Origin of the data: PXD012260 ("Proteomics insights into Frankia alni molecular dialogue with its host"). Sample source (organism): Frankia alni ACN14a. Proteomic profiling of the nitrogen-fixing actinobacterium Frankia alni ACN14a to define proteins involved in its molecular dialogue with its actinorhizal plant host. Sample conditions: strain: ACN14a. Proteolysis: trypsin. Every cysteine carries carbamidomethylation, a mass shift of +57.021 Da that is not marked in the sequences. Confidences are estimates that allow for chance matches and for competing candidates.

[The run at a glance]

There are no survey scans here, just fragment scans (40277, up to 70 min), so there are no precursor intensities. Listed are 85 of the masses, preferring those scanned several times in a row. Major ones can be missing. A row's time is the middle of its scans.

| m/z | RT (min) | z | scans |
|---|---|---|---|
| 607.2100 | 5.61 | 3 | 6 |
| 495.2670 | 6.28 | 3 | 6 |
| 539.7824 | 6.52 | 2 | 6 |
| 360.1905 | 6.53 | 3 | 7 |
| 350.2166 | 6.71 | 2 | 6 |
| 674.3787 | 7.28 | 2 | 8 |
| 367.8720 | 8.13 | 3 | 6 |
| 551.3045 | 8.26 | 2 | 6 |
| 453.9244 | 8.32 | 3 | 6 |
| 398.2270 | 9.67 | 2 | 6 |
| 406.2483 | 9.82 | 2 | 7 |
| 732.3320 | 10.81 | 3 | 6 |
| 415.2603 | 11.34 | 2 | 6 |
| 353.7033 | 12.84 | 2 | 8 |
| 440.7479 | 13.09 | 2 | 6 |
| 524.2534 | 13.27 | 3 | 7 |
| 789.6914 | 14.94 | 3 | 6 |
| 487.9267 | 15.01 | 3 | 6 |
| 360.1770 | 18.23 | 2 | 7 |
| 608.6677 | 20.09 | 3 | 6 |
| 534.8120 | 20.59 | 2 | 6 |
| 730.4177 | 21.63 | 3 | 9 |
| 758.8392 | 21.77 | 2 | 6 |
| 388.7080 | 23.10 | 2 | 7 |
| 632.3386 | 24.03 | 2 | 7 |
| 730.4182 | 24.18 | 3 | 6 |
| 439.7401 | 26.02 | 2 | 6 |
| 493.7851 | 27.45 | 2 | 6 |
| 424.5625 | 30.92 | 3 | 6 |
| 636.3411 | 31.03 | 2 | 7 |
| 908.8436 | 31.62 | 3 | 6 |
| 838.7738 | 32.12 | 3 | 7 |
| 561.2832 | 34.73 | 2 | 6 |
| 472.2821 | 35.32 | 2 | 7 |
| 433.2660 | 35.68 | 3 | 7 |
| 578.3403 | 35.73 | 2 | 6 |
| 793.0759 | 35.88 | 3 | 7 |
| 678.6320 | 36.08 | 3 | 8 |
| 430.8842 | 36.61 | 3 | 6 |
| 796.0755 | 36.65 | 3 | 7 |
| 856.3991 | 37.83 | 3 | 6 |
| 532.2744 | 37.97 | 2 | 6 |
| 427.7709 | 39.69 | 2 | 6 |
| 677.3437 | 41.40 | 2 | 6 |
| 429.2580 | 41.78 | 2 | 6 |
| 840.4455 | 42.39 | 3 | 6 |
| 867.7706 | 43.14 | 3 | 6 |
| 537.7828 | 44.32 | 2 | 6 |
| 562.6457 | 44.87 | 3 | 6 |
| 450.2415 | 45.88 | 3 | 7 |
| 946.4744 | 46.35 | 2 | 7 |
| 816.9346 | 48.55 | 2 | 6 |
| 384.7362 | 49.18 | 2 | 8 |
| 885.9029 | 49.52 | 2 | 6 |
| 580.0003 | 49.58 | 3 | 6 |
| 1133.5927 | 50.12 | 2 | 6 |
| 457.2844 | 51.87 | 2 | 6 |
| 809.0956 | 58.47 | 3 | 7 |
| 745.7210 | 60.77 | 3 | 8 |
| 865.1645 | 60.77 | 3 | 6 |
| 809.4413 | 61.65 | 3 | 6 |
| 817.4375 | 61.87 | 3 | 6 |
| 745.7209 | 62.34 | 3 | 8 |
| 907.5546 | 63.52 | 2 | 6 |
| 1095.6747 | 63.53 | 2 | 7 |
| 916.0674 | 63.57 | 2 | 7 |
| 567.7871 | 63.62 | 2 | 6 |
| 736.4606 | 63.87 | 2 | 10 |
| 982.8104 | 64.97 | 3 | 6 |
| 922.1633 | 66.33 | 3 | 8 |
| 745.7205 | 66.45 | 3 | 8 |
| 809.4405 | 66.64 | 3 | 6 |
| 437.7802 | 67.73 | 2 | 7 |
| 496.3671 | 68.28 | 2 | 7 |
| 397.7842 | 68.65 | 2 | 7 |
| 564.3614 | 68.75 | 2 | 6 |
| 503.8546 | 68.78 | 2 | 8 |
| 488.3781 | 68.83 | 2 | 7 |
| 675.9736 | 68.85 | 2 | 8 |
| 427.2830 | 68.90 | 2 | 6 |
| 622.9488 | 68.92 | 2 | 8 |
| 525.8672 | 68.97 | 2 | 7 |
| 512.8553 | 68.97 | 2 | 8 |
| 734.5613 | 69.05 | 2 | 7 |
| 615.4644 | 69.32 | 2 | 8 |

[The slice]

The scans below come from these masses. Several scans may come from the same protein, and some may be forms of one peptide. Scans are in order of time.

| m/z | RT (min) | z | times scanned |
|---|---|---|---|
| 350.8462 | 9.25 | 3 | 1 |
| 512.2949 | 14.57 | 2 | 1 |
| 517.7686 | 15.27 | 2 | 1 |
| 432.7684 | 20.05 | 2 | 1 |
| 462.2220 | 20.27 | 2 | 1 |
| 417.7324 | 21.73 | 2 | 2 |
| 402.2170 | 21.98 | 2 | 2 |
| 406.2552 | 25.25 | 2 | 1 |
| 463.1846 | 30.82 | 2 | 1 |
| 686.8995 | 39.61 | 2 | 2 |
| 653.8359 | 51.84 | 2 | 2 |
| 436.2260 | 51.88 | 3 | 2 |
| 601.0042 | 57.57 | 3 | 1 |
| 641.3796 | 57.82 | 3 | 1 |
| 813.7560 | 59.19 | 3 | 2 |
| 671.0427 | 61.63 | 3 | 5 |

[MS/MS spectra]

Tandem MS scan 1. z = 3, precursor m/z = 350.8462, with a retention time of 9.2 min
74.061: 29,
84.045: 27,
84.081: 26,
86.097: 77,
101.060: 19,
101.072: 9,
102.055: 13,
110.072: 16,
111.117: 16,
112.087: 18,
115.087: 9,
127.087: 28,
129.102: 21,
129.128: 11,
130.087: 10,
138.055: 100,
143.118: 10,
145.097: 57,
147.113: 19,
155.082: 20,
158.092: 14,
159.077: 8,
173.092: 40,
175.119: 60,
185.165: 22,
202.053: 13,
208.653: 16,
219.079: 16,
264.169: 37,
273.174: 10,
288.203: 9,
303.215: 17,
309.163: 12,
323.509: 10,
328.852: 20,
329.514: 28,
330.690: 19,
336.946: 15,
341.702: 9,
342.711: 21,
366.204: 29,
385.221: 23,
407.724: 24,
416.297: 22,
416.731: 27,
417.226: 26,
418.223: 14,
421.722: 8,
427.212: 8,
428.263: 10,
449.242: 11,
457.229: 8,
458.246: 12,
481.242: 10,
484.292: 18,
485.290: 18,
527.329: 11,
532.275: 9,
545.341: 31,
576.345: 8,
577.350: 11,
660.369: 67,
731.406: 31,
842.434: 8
Ions assigned: y1 147.113, y1^2+ 74.061, y2 303.215, y3 416.297, y3^2+ 208.653, y4 545.341, y4^2+ 273.174, y5 660.369, y5^2+ 330.690, y6 731.406, y6^2+ 366.204, y7^2+ 416.731, b2 219.079, y1-H2O 129.102, y1-NH3 130.087, y4-H2O 527.329, y4-H2O^2+ 264.169, y7-H2O^2+ 407.724, y8-H2O^2+ 481.242, b2-CH4SO 155.082, prec-CH4SO^3+ 329.514, immonium E-H2O 84.045, immonium K-NH3 84.081, immonium L/I 86.097, immonium E 102.055, immonium R-NH3 112.087
Peptide call: AM[+15.9949]TADEIRK (99%)
Protein: Large ribosomal subunit protein uL10 (rplJ, Q0RRT3)

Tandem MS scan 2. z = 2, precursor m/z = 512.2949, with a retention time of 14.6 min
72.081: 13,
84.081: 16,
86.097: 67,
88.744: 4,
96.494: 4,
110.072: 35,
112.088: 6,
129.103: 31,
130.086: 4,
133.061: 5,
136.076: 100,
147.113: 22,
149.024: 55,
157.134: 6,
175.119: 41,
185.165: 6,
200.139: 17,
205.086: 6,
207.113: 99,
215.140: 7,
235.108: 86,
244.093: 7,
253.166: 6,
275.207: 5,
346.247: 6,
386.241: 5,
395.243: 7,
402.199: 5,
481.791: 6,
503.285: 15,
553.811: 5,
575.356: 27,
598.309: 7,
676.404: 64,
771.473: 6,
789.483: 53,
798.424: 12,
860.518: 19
Ions assigned: y1 147.113, y2 275.207, y3 346.247, y6 575.356, y7 676.404, y8 789.483, y8^2+ 395.243, y9 860.518, b2 235.108, y1-H2O 129.103, y1-NH3 130.086, y8-H2O 771.473, y8-H2O^2+ 386.241, a2 207.113, prec-H2O^2+ 503.285, internal AK 200.139, internal LT 215.140, immonium K-NH3 84.081, immonium L/I 86.097, immonium Y 136.076
Peptide call: YALTGTAAKK (99%)
Protein: Secreted protein (FRAAL6477, Q0RBT4)

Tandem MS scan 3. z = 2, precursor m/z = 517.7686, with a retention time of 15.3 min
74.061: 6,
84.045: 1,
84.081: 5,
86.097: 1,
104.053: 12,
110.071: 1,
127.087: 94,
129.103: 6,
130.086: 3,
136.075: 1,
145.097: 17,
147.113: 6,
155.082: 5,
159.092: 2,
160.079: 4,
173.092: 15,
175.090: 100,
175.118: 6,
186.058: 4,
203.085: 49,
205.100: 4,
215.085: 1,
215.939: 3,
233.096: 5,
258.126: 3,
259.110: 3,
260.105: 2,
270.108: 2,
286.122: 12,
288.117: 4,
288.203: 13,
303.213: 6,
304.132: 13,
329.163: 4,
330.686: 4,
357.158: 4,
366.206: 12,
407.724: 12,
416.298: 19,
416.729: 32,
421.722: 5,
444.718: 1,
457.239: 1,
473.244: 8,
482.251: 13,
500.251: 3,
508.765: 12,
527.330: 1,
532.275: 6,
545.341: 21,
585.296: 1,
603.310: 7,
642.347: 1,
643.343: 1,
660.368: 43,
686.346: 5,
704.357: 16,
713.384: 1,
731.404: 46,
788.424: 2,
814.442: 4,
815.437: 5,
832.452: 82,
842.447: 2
Against scan 1, this peptide measures about 15.99 Da lighter. The peaks in common include that scan's y2, y3, y4, y5, y5^2+, y6, y6^2+ and y7^2+. Moved by the same mass: that scan's b2 to 203.085.
Ions assigned: y1 147.113, y2 303.213, y3 416.298, y4 545.341, y5 660.368, y5^2+ 330.686, y6 731.404, y6^2+ 366.206, y7 832.452, y7^2+ 416.729, y8^2+ 482.251, b2 203.085, b3 304.132, b8^2+ 444.718, y1-H2O 129.103, y1-NH3 130.086, y4-H2O 527.330, y5-NH3 643.343, y7-H2O 814.442, y7-H2O^2+ 407.724, y8-H2O^2+ 473.244, b3-H2O 286.122, b4-H2O 357.158, a2 175.090, prec-H2O^2+ 508.765, internal TA-CO 145.097, internal TA-H2O 155.082, internal TA 173.092, internal MT-CO 205.100, internal MT-H2O 215.085, internal MT 233.096, internal TAD-H2O 270.108, internal TAD 288.117, immonium T 74.061, immonium E-H2O 84.045, immonium K-NH3 84.081, immonium L/I 86.097, immonium M 104.053
Peptide call: AMTADEIRK (99%)
Protein: Large ribosomal subunit protein uL10 (rplJ, Q0RRT3)

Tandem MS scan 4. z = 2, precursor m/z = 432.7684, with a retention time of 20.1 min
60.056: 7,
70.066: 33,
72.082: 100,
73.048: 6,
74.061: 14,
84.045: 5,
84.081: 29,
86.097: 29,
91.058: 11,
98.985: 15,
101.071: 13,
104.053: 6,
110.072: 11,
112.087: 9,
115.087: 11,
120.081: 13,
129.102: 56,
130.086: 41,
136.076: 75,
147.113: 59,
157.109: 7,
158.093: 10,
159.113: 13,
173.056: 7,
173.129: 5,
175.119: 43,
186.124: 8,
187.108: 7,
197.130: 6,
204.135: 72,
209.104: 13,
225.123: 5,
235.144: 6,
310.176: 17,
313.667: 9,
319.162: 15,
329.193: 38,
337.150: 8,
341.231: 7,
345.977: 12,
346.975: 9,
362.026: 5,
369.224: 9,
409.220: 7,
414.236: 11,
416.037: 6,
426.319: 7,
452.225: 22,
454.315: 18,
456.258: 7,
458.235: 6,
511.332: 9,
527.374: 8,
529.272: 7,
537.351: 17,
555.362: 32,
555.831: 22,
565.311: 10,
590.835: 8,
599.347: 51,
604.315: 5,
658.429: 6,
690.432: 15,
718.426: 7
Ions assigned: y1 147.113, y2 310.176, b3 341.231, b4 454.315, b5 555.362, b6 718.426, y1-H2O 129.102, y1-NH3 130.086, b5-H2O 537.351, a4 426.319, a6 690.432, immonium T 74.061, immonium K-NH3 84.081, immonium L/I 86.097, immonium R-NH3 112.087, immonium Y 136.076
Peptide call: RAILTYK (98%)
Protein: Secreted protein (FRAAL6477, Q0RBT4)

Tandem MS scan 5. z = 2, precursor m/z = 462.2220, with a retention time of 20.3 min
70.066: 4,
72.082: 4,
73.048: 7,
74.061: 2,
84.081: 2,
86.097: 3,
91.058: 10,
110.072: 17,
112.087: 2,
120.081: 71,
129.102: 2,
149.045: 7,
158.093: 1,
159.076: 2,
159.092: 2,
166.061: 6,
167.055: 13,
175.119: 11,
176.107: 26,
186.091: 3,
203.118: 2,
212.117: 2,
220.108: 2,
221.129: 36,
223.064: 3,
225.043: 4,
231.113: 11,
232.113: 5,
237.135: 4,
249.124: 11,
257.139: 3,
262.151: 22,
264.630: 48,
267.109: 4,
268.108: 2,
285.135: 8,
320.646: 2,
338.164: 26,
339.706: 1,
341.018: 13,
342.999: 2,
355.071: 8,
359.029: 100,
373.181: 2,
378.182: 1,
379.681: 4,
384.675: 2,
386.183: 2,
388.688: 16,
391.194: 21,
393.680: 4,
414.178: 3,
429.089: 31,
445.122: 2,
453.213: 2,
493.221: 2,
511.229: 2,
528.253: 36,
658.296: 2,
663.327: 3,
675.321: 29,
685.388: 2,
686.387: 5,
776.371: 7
Ions assigned: y1 175.119, y2 262.151, y3 391.194, y4 528.253, y4^2+ 264.630, y5 675.321, y5^2+ 338.164, y6 776.371, y6^2+ 388.688, b2 249.124, y1-NH3 158.093, y3-H2O 373.181, y4-NH3 511.229, y5-NH3 658.296, y6-H2O^2+ 379.681, b2-H2O 231.113, b3-H2O 378.182, a2 221.129, prec-H2O^2+ 453.213, internal FH-CO 257.139, internal HE 267.109, internal FH 285.135, internal TFH 386.183, internal FHE 414.178, immonium T 74.061, immonium H 110.072, immonium R-NH3 112.087, immonium F 120.081
Peptide call: FTFHESR (99%)
Protein: Secreted protein (FRAAL6477, Q0RBT4)

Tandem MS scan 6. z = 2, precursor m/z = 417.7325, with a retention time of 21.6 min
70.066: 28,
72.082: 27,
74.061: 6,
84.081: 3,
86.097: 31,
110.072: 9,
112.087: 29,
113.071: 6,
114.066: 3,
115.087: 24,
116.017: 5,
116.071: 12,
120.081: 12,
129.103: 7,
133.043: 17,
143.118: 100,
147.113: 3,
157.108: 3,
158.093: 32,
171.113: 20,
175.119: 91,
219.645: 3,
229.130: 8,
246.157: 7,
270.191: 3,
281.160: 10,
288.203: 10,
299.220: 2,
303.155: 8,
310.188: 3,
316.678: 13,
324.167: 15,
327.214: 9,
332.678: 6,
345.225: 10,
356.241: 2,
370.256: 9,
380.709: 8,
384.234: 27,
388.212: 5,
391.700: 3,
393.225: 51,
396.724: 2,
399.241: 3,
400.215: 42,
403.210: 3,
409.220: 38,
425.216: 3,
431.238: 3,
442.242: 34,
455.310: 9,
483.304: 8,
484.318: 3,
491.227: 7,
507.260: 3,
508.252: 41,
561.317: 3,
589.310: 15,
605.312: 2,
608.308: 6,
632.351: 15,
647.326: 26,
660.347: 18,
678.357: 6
Ions assigned: y1 175.119, y2 246.157, y3 393.225, y4 508.252, y5^2+ 332.678, b2 171.113, b3 327.214, b4 442.242, b5 589.310, b6 660.347, y1-H2O 157.108, y1-NH3 158.093, y2-NH3 229.130, y4-NH3 491.227, y5-NH3 647.326, y5-NH3^2+ 324.167, y6-NH3^2+ 380.709, b3-NH3 310.188, b4-NH3 425.216, a2 143.118, a3 299.220, a5 561.317, a6 632.351, prec-NH3^2+ 409.220, internal LR 270.191, immonium L/I 86.097, immonium R-NH3 112.087, immonium F 120.081
Peptide call: GLRDFAR (99%)
Protein: Large ribosomal subunit protein uL10 (rplJ, Q0RRT3)

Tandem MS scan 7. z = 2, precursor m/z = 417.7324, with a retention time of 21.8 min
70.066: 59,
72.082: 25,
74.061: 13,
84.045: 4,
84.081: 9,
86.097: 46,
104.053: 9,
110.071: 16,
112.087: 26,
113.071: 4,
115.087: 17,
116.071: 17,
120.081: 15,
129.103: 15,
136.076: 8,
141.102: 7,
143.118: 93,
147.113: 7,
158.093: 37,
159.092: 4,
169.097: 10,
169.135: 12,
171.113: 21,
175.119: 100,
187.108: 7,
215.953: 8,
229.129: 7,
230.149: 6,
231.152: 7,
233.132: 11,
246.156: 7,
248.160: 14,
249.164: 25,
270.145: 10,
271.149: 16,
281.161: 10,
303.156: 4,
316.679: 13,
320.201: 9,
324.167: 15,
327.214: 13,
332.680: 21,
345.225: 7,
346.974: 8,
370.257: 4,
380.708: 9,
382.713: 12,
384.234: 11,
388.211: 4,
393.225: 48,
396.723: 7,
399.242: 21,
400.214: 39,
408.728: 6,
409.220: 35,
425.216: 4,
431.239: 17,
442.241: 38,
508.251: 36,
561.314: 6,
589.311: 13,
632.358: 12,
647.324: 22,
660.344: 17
The same precursor as scan 6 and at about the same time. Recurring here: scan 6's b4, b5, b6, y1, y2, y3, y4 and y5^2+.
Ions assigned: y1 175.119, y2 246.156, y3 393.225, y4 508.251, y5^2+ 332.680, b2 171.113, b3 327.214, b4 442.241, b5 589.311, b6 660.344, y1-NH3 158.093, y2-NH3 229.129, y5-NH3 647.324, y5-NH3^2+ 324.167, y6-NH3^2+ 380.708, b4-NH3 425.216, a2 143.118, a5 561.314, prec-H2O^2+ 408.728, prec-NH3^2+ 409.220, immonium L/I 86.097, immonium R-NH3 112.087, immonium F 120.081
Peptide call: GLRDFAR (99%)
Protein: Large ribosomal subunit protein uL10 (rplJ, Q0RRT3)

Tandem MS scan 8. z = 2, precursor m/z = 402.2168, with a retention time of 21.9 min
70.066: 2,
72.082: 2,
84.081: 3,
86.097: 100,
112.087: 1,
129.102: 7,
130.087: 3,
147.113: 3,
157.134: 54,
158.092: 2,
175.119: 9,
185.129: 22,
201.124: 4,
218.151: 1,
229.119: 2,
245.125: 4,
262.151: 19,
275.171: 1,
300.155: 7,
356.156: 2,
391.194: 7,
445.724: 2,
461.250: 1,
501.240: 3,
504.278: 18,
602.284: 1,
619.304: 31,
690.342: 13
Ions assigned: y1 175.119, y2 262.151, y3 391.194, y4 504.278, y5 619.304, y6 690.342, b2 185.129, b3 300.155, y1-NH3 158.092, y2-NH3 245.125, y5-NH3 602.284, a2 157.134, internal DL-CO 201.124, internal DL 229.119, immonium L/I 86.097, immonium R-NH3 112.087
Peptide call: LADLESR (99%)
Protein: Large ribosomal subunit protein uL10 (rplJ, Q0RRT3)

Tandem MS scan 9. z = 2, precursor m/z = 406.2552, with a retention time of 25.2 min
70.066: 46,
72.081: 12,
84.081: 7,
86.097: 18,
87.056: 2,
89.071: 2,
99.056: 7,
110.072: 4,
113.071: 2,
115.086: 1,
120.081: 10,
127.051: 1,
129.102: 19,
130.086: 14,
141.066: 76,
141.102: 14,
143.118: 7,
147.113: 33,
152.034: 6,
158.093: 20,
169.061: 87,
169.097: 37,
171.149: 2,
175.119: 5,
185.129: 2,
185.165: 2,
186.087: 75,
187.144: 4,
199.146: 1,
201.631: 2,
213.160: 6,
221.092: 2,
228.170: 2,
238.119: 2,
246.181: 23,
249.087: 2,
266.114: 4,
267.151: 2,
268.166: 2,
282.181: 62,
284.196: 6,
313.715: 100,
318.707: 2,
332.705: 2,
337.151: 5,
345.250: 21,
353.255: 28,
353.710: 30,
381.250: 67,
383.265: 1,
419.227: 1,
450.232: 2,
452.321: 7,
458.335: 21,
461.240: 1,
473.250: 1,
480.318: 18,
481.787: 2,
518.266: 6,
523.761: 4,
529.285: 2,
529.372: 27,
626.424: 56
Ions assigned: y1 147.113, y2 246.181, y3 345.250, y4 458.335, y5 529.372, y6 626.424, y6^2+ 313.715, b2 186.087, y1-H2O 129.102, y1-NH3 130.086, y2-H2O 228.170, b2-NH3 169.061, b3-NH3 266.114, b4-NH3 337.151, b5-NH3 450.232, a2 158.093, internal PA-CO 141.102, internal PA 169.097, internal VV-CO 171.149, internal AL 185.129, internal LV-CO 185.165, internal VV 199.146, internal LV 213.160, internal PAL 282.181, internal ALV 284.196, internal PALV 381.250, internal ALVV 383.265, internal PALVV 480.318, immonium P 70.066, immonium V 72.081, immonium K-NH3 84.081, immonium L/I 86.097, immonium N 87.056
Peptide call: ANPALVVK (99%)
Protein: Large ribosomal subunit protein uL10 (rplJ, Q0RRT3)

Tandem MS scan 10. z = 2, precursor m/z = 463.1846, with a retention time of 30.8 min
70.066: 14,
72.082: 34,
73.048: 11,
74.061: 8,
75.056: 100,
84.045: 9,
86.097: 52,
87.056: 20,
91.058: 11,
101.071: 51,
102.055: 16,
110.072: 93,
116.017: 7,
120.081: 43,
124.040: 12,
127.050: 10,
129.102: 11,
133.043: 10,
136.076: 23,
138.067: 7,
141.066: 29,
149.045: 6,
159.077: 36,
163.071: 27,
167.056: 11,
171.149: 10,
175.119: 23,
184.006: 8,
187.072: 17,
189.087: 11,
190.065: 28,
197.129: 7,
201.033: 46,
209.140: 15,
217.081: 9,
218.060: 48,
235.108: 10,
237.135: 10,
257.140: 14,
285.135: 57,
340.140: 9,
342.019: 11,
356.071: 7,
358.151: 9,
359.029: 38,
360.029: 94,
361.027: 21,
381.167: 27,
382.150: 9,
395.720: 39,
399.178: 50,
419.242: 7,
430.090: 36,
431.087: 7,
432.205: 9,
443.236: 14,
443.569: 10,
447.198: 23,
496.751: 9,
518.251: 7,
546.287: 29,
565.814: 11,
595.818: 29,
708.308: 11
Ions assigned: y2 163.071, y4 447.198, y6 708.308, b2 218.060, b6^2+ 382.150, a2 190.065, immonium N 87.056, immonium H 110.072, immonium F 120.081, immonium C(cam) 133.043
Peptide call: GCNFHFSG (90%)
Protein: Secreted protein (FRAAL6477, Q0RBT4)

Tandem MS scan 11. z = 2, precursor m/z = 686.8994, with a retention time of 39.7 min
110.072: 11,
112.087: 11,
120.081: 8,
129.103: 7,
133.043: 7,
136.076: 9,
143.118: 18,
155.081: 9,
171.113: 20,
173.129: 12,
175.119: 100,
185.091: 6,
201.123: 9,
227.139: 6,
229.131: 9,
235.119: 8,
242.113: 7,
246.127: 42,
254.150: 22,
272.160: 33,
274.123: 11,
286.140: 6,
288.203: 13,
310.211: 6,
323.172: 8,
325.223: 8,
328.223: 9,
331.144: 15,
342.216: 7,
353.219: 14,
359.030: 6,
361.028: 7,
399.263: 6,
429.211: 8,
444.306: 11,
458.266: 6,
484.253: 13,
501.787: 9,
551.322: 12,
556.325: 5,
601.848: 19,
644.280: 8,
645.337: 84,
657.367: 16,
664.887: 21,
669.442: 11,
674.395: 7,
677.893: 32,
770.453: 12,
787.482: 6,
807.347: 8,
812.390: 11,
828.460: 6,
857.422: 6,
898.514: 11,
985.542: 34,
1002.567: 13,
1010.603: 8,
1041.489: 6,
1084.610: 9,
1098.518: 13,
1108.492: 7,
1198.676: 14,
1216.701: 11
Ions assigned: y1 175.119, y3 444.306, y5 674.395, y6 787.482, y8 1002.567, y8^2+ 501.787, y9^2+ 551.322, y10^2+ 601.848, b2 171.113, b3 272.160, b5 458.266, b11 1198.676, y4-NH3 556.325, y5-NH3 657.367, y6-NH3 770.453, y7-NH3 898.514, y8-NH3 985.542, y9-NH3 1084.610, b3-H2O 254.150, b4-H2O 353.219, a2 143.118, prec-H2O^2+ 677.893, internal TV-CO 173.129, internal TV 201.123, immonium R-NH3 112.087
Peptide call: GLTVSQLTELRR (99%)
Protein: Large ribosomal subunit protein uL10 (rplJ, Q0RRT3)

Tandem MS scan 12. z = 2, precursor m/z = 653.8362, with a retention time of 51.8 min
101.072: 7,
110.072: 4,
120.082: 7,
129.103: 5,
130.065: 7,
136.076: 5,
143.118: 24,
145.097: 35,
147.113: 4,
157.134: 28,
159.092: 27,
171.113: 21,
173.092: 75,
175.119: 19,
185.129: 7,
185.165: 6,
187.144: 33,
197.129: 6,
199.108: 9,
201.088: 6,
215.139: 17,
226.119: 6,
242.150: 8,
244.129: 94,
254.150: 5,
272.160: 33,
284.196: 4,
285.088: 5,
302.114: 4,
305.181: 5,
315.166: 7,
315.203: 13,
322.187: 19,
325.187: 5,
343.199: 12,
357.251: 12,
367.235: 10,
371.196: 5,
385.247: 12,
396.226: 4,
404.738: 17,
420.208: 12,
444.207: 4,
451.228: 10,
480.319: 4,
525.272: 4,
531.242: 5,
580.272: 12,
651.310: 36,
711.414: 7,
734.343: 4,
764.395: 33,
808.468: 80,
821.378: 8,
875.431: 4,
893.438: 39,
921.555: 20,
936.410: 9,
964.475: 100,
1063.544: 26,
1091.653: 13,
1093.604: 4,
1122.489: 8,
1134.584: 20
Ions assigned: y1 175.119, y2 322.187, y3 451.228, y4 580.272, y5 651.310, y6 764.395, y7 893.438, y8 964.475, y9 1063.544, y10 1134.584, b2 173.092, b3 244.129, b4 343.199, y7-H2O 875.431, b3-H2O 226.119, b4-H2O 325.187, b5-H2O 396.226, b6-H2O 525.272, a2 145.097, a4 315.203, internal AV-CO 143.118, internal IA-CO 157.134, internal AV 171.113, internal IA 185.129, internal AE 201.088, internal AAV 242.150, internal AVAE 371.196, immonium F 120.082
Peptide call: TAAVAEIAEEFR (99%)
Protein: Large ribosomal subunit protein uL10 (rplJ, Q0RRT3)

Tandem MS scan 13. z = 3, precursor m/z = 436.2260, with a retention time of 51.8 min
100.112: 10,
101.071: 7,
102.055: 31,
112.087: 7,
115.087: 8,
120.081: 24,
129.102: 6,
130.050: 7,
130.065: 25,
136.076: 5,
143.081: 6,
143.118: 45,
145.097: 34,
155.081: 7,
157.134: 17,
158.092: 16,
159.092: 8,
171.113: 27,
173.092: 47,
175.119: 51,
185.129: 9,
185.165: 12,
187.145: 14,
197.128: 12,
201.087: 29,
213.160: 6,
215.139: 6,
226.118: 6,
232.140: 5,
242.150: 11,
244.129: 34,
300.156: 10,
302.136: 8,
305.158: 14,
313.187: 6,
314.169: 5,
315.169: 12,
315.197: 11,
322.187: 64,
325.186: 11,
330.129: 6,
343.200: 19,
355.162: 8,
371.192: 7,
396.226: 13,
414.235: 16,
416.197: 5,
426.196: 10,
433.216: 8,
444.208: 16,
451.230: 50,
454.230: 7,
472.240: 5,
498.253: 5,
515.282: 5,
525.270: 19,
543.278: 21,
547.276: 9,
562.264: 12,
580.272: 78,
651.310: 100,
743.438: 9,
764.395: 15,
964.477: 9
The same neutral mass as scan 12, in a different charge state and at about the same time. Recurring here: that scan's b4, y1, y2, y3, y4, y5, y6 and y8.
Ions assigned: y1 175.119, y2 322.187, y3 451.230, y3^2+ 226.118, y4 580.272, y5 651.310, y6 764.395, y8 964.477, b2 173.092, b3 244.129, b4 343.200, b5 414.235, b6 543.278, y1-NH3 158.092, y2-NH3 305.158, y3-H2O 433.216, y4-H2O 562.264, b2-H2O 155.081, b4-H2O 325.186, b5-H2O 396.226, b6-H2O 525.270, a2 145.097, a6 515.282, internal AA-CO 115.087, internal AA 143.081, internal AV-CO 143.118, internal IA-CO 157.134, internal AV 171.113, internal IA 185.129, internal AE 201.087, internal AAV 242.150, internal VAE 300.156, internal AAVA 313.187, internal AEI 314.169, internal AEE 330.129, internal AVAE 371.192, immonium E 102.055, immonium R-NH3 112.087, immonium F 120.081
Peptide call: TAAVAEIAEEFR (99%)
Protein: Large ribosomal subunit protein uL10 (rplJ, Q0RRT3)

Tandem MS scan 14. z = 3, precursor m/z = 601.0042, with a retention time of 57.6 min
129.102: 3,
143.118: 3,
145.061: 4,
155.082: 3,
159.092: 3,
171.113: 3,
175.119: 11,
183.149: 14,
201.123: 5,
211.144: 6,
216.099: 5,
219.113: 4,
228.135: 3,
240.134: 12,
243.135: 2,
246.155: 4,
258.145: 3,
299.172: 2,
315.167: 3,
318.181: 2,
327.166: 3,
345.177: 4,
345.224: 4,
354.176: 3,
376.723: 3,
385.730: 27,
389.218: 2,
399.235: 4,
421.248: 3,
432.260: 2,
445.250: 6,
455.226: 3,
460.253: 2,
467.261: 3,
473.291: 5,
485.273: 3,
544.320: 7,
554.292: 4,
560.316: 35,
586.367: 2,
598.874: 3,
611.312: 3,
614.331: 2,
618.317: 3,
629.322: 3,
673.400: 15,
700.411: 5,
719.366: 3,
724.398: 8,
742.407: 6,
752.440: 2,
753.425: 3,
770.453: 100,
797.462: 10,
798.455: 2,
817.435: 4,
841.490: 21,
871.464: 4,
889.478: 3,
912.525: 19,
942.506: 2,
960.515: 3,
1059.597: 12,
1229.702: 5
Ions assigned: y1 175.119, y2 246.155, y3 345.224, y5 560.316, y6 673.400, y7 770.453, y7^2+ 385.730, y8 841.490, y8^2+ 421.248, y9 912.525, y10 1059.597, y12 1229.702, y14^2+ 700.411, b2 145.061, b3 258.145, b4 345.177, b8 629.322, b9 742.407, b10 889.478, b11 960.515, y7-H2O 752.440, y7-NH3 753.425, y7-H2O^2+ 376.723, b3-H2O 240.134, b4-H2O 327.166, b6-H2O 455.226, b7-H2O 554.292, b8-H2O 611.312, b9-H2O 724.398, b10-H2O 871.464, b11-H2O 942.506, internal AV-CO 143.118, internal AV 171.113, internal PL-CO 183.149, internal SL 201.123, internal PL 211.144, internal SQ 216.099, internal FA 219.113, internal QV 228.135, internal QVA 299.172, internal SQV 315.167, internal GLF 318.181, internal GLFA 389.218
Peptide call: GSLSGAVGLFAAPLSQVAR (99%)
Protein: Large ribosomal subunit protein uL10 (rplJ, Q0RRT3)

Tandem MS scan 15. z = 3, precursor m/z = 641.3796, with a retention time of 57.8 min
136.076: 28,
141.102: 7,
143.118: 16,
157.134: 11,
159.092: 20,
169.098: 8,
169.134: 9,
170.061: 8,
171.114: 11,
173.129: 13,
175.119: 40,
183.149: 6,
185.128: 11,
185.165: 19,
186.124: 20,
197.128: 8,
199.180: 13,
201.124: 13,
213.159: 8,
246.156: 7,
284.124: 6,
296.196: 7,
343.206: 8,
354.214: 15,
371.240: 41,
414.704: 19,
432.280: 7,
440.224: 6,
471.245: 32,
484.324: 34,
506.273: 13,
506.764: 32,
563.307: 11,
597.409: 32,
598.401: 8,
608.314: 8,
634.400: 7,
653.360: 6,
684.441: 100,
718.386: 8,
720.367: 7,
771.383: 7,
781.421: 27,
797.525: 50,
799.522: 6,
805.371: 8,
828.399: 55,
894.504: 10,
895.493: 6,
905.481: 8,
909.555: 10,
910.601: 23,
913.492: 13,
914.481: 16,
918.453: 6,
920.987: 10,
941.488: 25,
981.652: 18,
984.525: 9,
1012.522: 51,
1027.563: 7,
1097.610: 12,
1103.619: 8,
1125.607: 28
Ions assigned: y1 175.119, y3 371.240, y3^2+ 186.124, y4 484.324, y5 597.409, y6 684.441, y7 797.525, y8 910.601, y9 981.652, b4 440.224, b6 608.314, b7 771.383, b8 828.399, b8^2+ 414.704, b9 941.488, b9^2+ 471.245, b10 1012.522, b10^2+ 506.764, b11 1125.607, b11^2+ 563.307, y3-NH3 354.214, a9 913.492, a10 984.525, a11 1097.610, internal PA-CO 141.102, internal GI-CO 143.118, internal IA-CO 157.134, internal PA 169.098, internal PV-CO 169.134, internal GI 171.114, internal IS-CO 173.129, internal IA 185.128, internal PV 197.128, internal IS 201.124, internal PGE 284.124, immonium Y 136.076
Peptide call: RPGEPAYGIALISLLPVR (99%)
Protein: Endonuclease/exonuclease/phosphatase domain-containing protein (FRAAL6045, Q0RD05)

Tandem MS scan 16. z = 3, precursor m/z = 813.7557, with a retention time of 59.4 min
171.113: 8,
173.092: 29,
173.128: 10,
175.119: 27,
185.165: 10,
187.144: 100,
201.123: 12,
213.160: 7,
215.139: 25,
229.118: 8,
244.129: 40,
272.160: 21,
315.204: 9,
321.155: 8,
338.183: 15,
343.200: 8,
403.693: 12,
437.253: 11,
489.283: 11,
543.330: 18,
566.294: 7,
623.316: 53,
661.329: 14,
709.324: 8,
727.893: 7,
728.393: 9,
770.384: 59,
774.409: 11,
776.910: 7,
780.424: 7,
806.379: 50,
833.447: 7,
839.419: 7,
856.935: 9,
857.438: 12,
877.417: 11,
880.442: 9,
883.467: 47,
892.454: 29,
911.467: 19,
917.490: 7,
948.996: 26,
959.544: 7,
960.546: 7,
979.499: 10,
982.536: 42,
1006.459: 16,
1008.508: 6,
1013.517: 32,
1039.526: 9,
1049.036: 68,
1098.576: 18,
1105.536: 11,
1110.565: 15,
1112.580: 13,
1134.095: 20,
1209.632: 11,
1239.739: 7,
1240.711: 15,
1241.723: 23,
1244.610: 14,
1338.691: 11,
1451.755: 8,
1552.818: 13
Relative to scan 12, the neutral mass is about 1132.59 Da heavier. Shared peaks include scan 12's b2, b3, b4 and y1.
Ions assigned: y1 175.119, y2 338.183, y6 780.424, y13^2+ 727.893, y15^2+ 856.935, y16^2+ 892.454, y17^2+ 948.996, y18^2+ 1013.517, y19^2+ 1049.036, y20^2+ 1098.576, y21^2+ 1134.095, b2 173.092, b3 244.129, b4 343.200, y2-NH3 321.155, y7-H2O 833.447, a4 315.204, y13^2+ iso1 728.393, y15^2+ iso1 857.438
Peptide call: TAAVAEIAEEFRGATAAVLTEYR (99%)
Protein: Large ribosomal subunit protein uL10 (rplJ, Q0RRT3)
Probable second peptide in the scan: TIGGETLTLTLEVAQHIGDNTVR (3+), giving b2 215.139, b3 272.160, y6 661.329, y7 774.409, y8 911.467, y9 1039.526, y10 1110.565, y11 1209.632, y13 1451.755, y14 1552.818

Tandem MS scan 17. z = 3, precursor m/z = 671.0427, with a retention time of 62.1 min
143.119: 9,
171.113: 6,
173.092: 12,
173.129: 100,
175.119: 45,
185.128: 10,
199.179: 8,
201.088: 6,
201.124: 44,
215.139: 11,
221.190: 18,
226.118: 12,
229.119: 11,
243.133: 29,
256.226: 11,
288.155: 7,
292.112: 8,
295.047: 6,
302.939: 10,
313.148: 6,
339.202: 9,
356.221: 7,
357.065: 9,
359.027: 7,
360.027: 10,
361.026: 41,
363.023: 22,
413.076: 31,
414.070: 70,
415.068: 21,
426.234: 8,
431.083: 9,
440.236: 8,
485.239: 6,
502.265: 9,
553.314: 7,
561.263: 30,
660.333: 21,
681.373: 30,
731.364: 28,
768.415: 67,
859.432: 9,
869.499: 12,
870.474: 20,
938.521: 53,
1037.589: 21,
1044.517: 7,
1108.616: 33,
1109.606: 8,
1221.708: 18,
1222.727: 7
Ions assigned: nothing assigned
Peptide call: unassigned
Seems to contain ions of: TVSPQLYIAVGISGAIQHR (3+), giving y1 175.119, b2 201.124, b3 288.155, y3 440.236, y7 768.415, y9 938.521, y10 1037.589, y11 1108.616, y12 1221.708

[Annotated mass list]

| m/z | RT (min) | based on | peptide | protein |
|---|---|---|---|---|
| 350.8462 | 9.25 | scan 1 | AM[+15.9949]TADEIRK | rplJ |
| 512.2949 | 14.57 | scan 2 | YALTGTAAKK | Secreted protein (Q0RBT4) |
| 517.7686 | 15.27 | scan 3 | AMTADEIRK | rplJ |
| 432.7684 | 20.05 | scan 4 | RAILTYK | Secreted protein (Q0RBT4) |
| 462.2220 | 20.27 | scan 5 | FTFHESR | Secreted protein (Q0RBT4) |
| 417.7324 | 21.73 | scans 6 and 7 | GLRDFAR | rplJ |
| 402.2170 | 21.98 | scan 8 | LADLESR | rplJ |
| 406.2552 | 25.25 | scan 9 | ANPALVVK | rplJ |
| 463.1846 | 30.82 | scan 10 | GCNFHFSG | Secreted protein (Q0RBT4) |
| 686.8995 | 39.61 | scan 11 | GLTVSQLTELRR | rplJ |
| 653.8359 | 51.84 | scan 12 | TAAVAEIAEEFR | rplJ |
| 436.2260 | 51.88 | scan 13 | TAAVAEIAEEFR | rplJ |
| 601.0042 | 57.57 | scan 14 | GSLSGAVGLFAAPLSQVAR | rplJ |
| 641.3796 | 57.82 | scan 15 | RPGEPAYGIALISLLPVR | Endonuclease/exonuclease/phosphatase domain-containing protein (Q0RD05) |
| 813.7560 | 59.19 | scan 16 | TAAVAEIAEEFRGATAAVLTEYR | rplJ |
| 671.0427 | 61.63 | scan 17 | unknown | - |

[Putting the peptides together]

- Scans 1, 3, 6, 7, 8, 9, 11, 12, 13, 14 and 16: 8 peptides of Large ribosomal subunit protein uL10 (rplJ, Q0RRT3). These scans cover residues 7-41, 92-106, 114-129 and 142-160 of its 194 residues.
- Scans 2, 4, 5 and 10: 4 peptides of Secreted protein (FRAAL6477, Q0RBT4). These scans cover residues 54-60, 77-86, 95-101 and 177-184 of its 184 residues.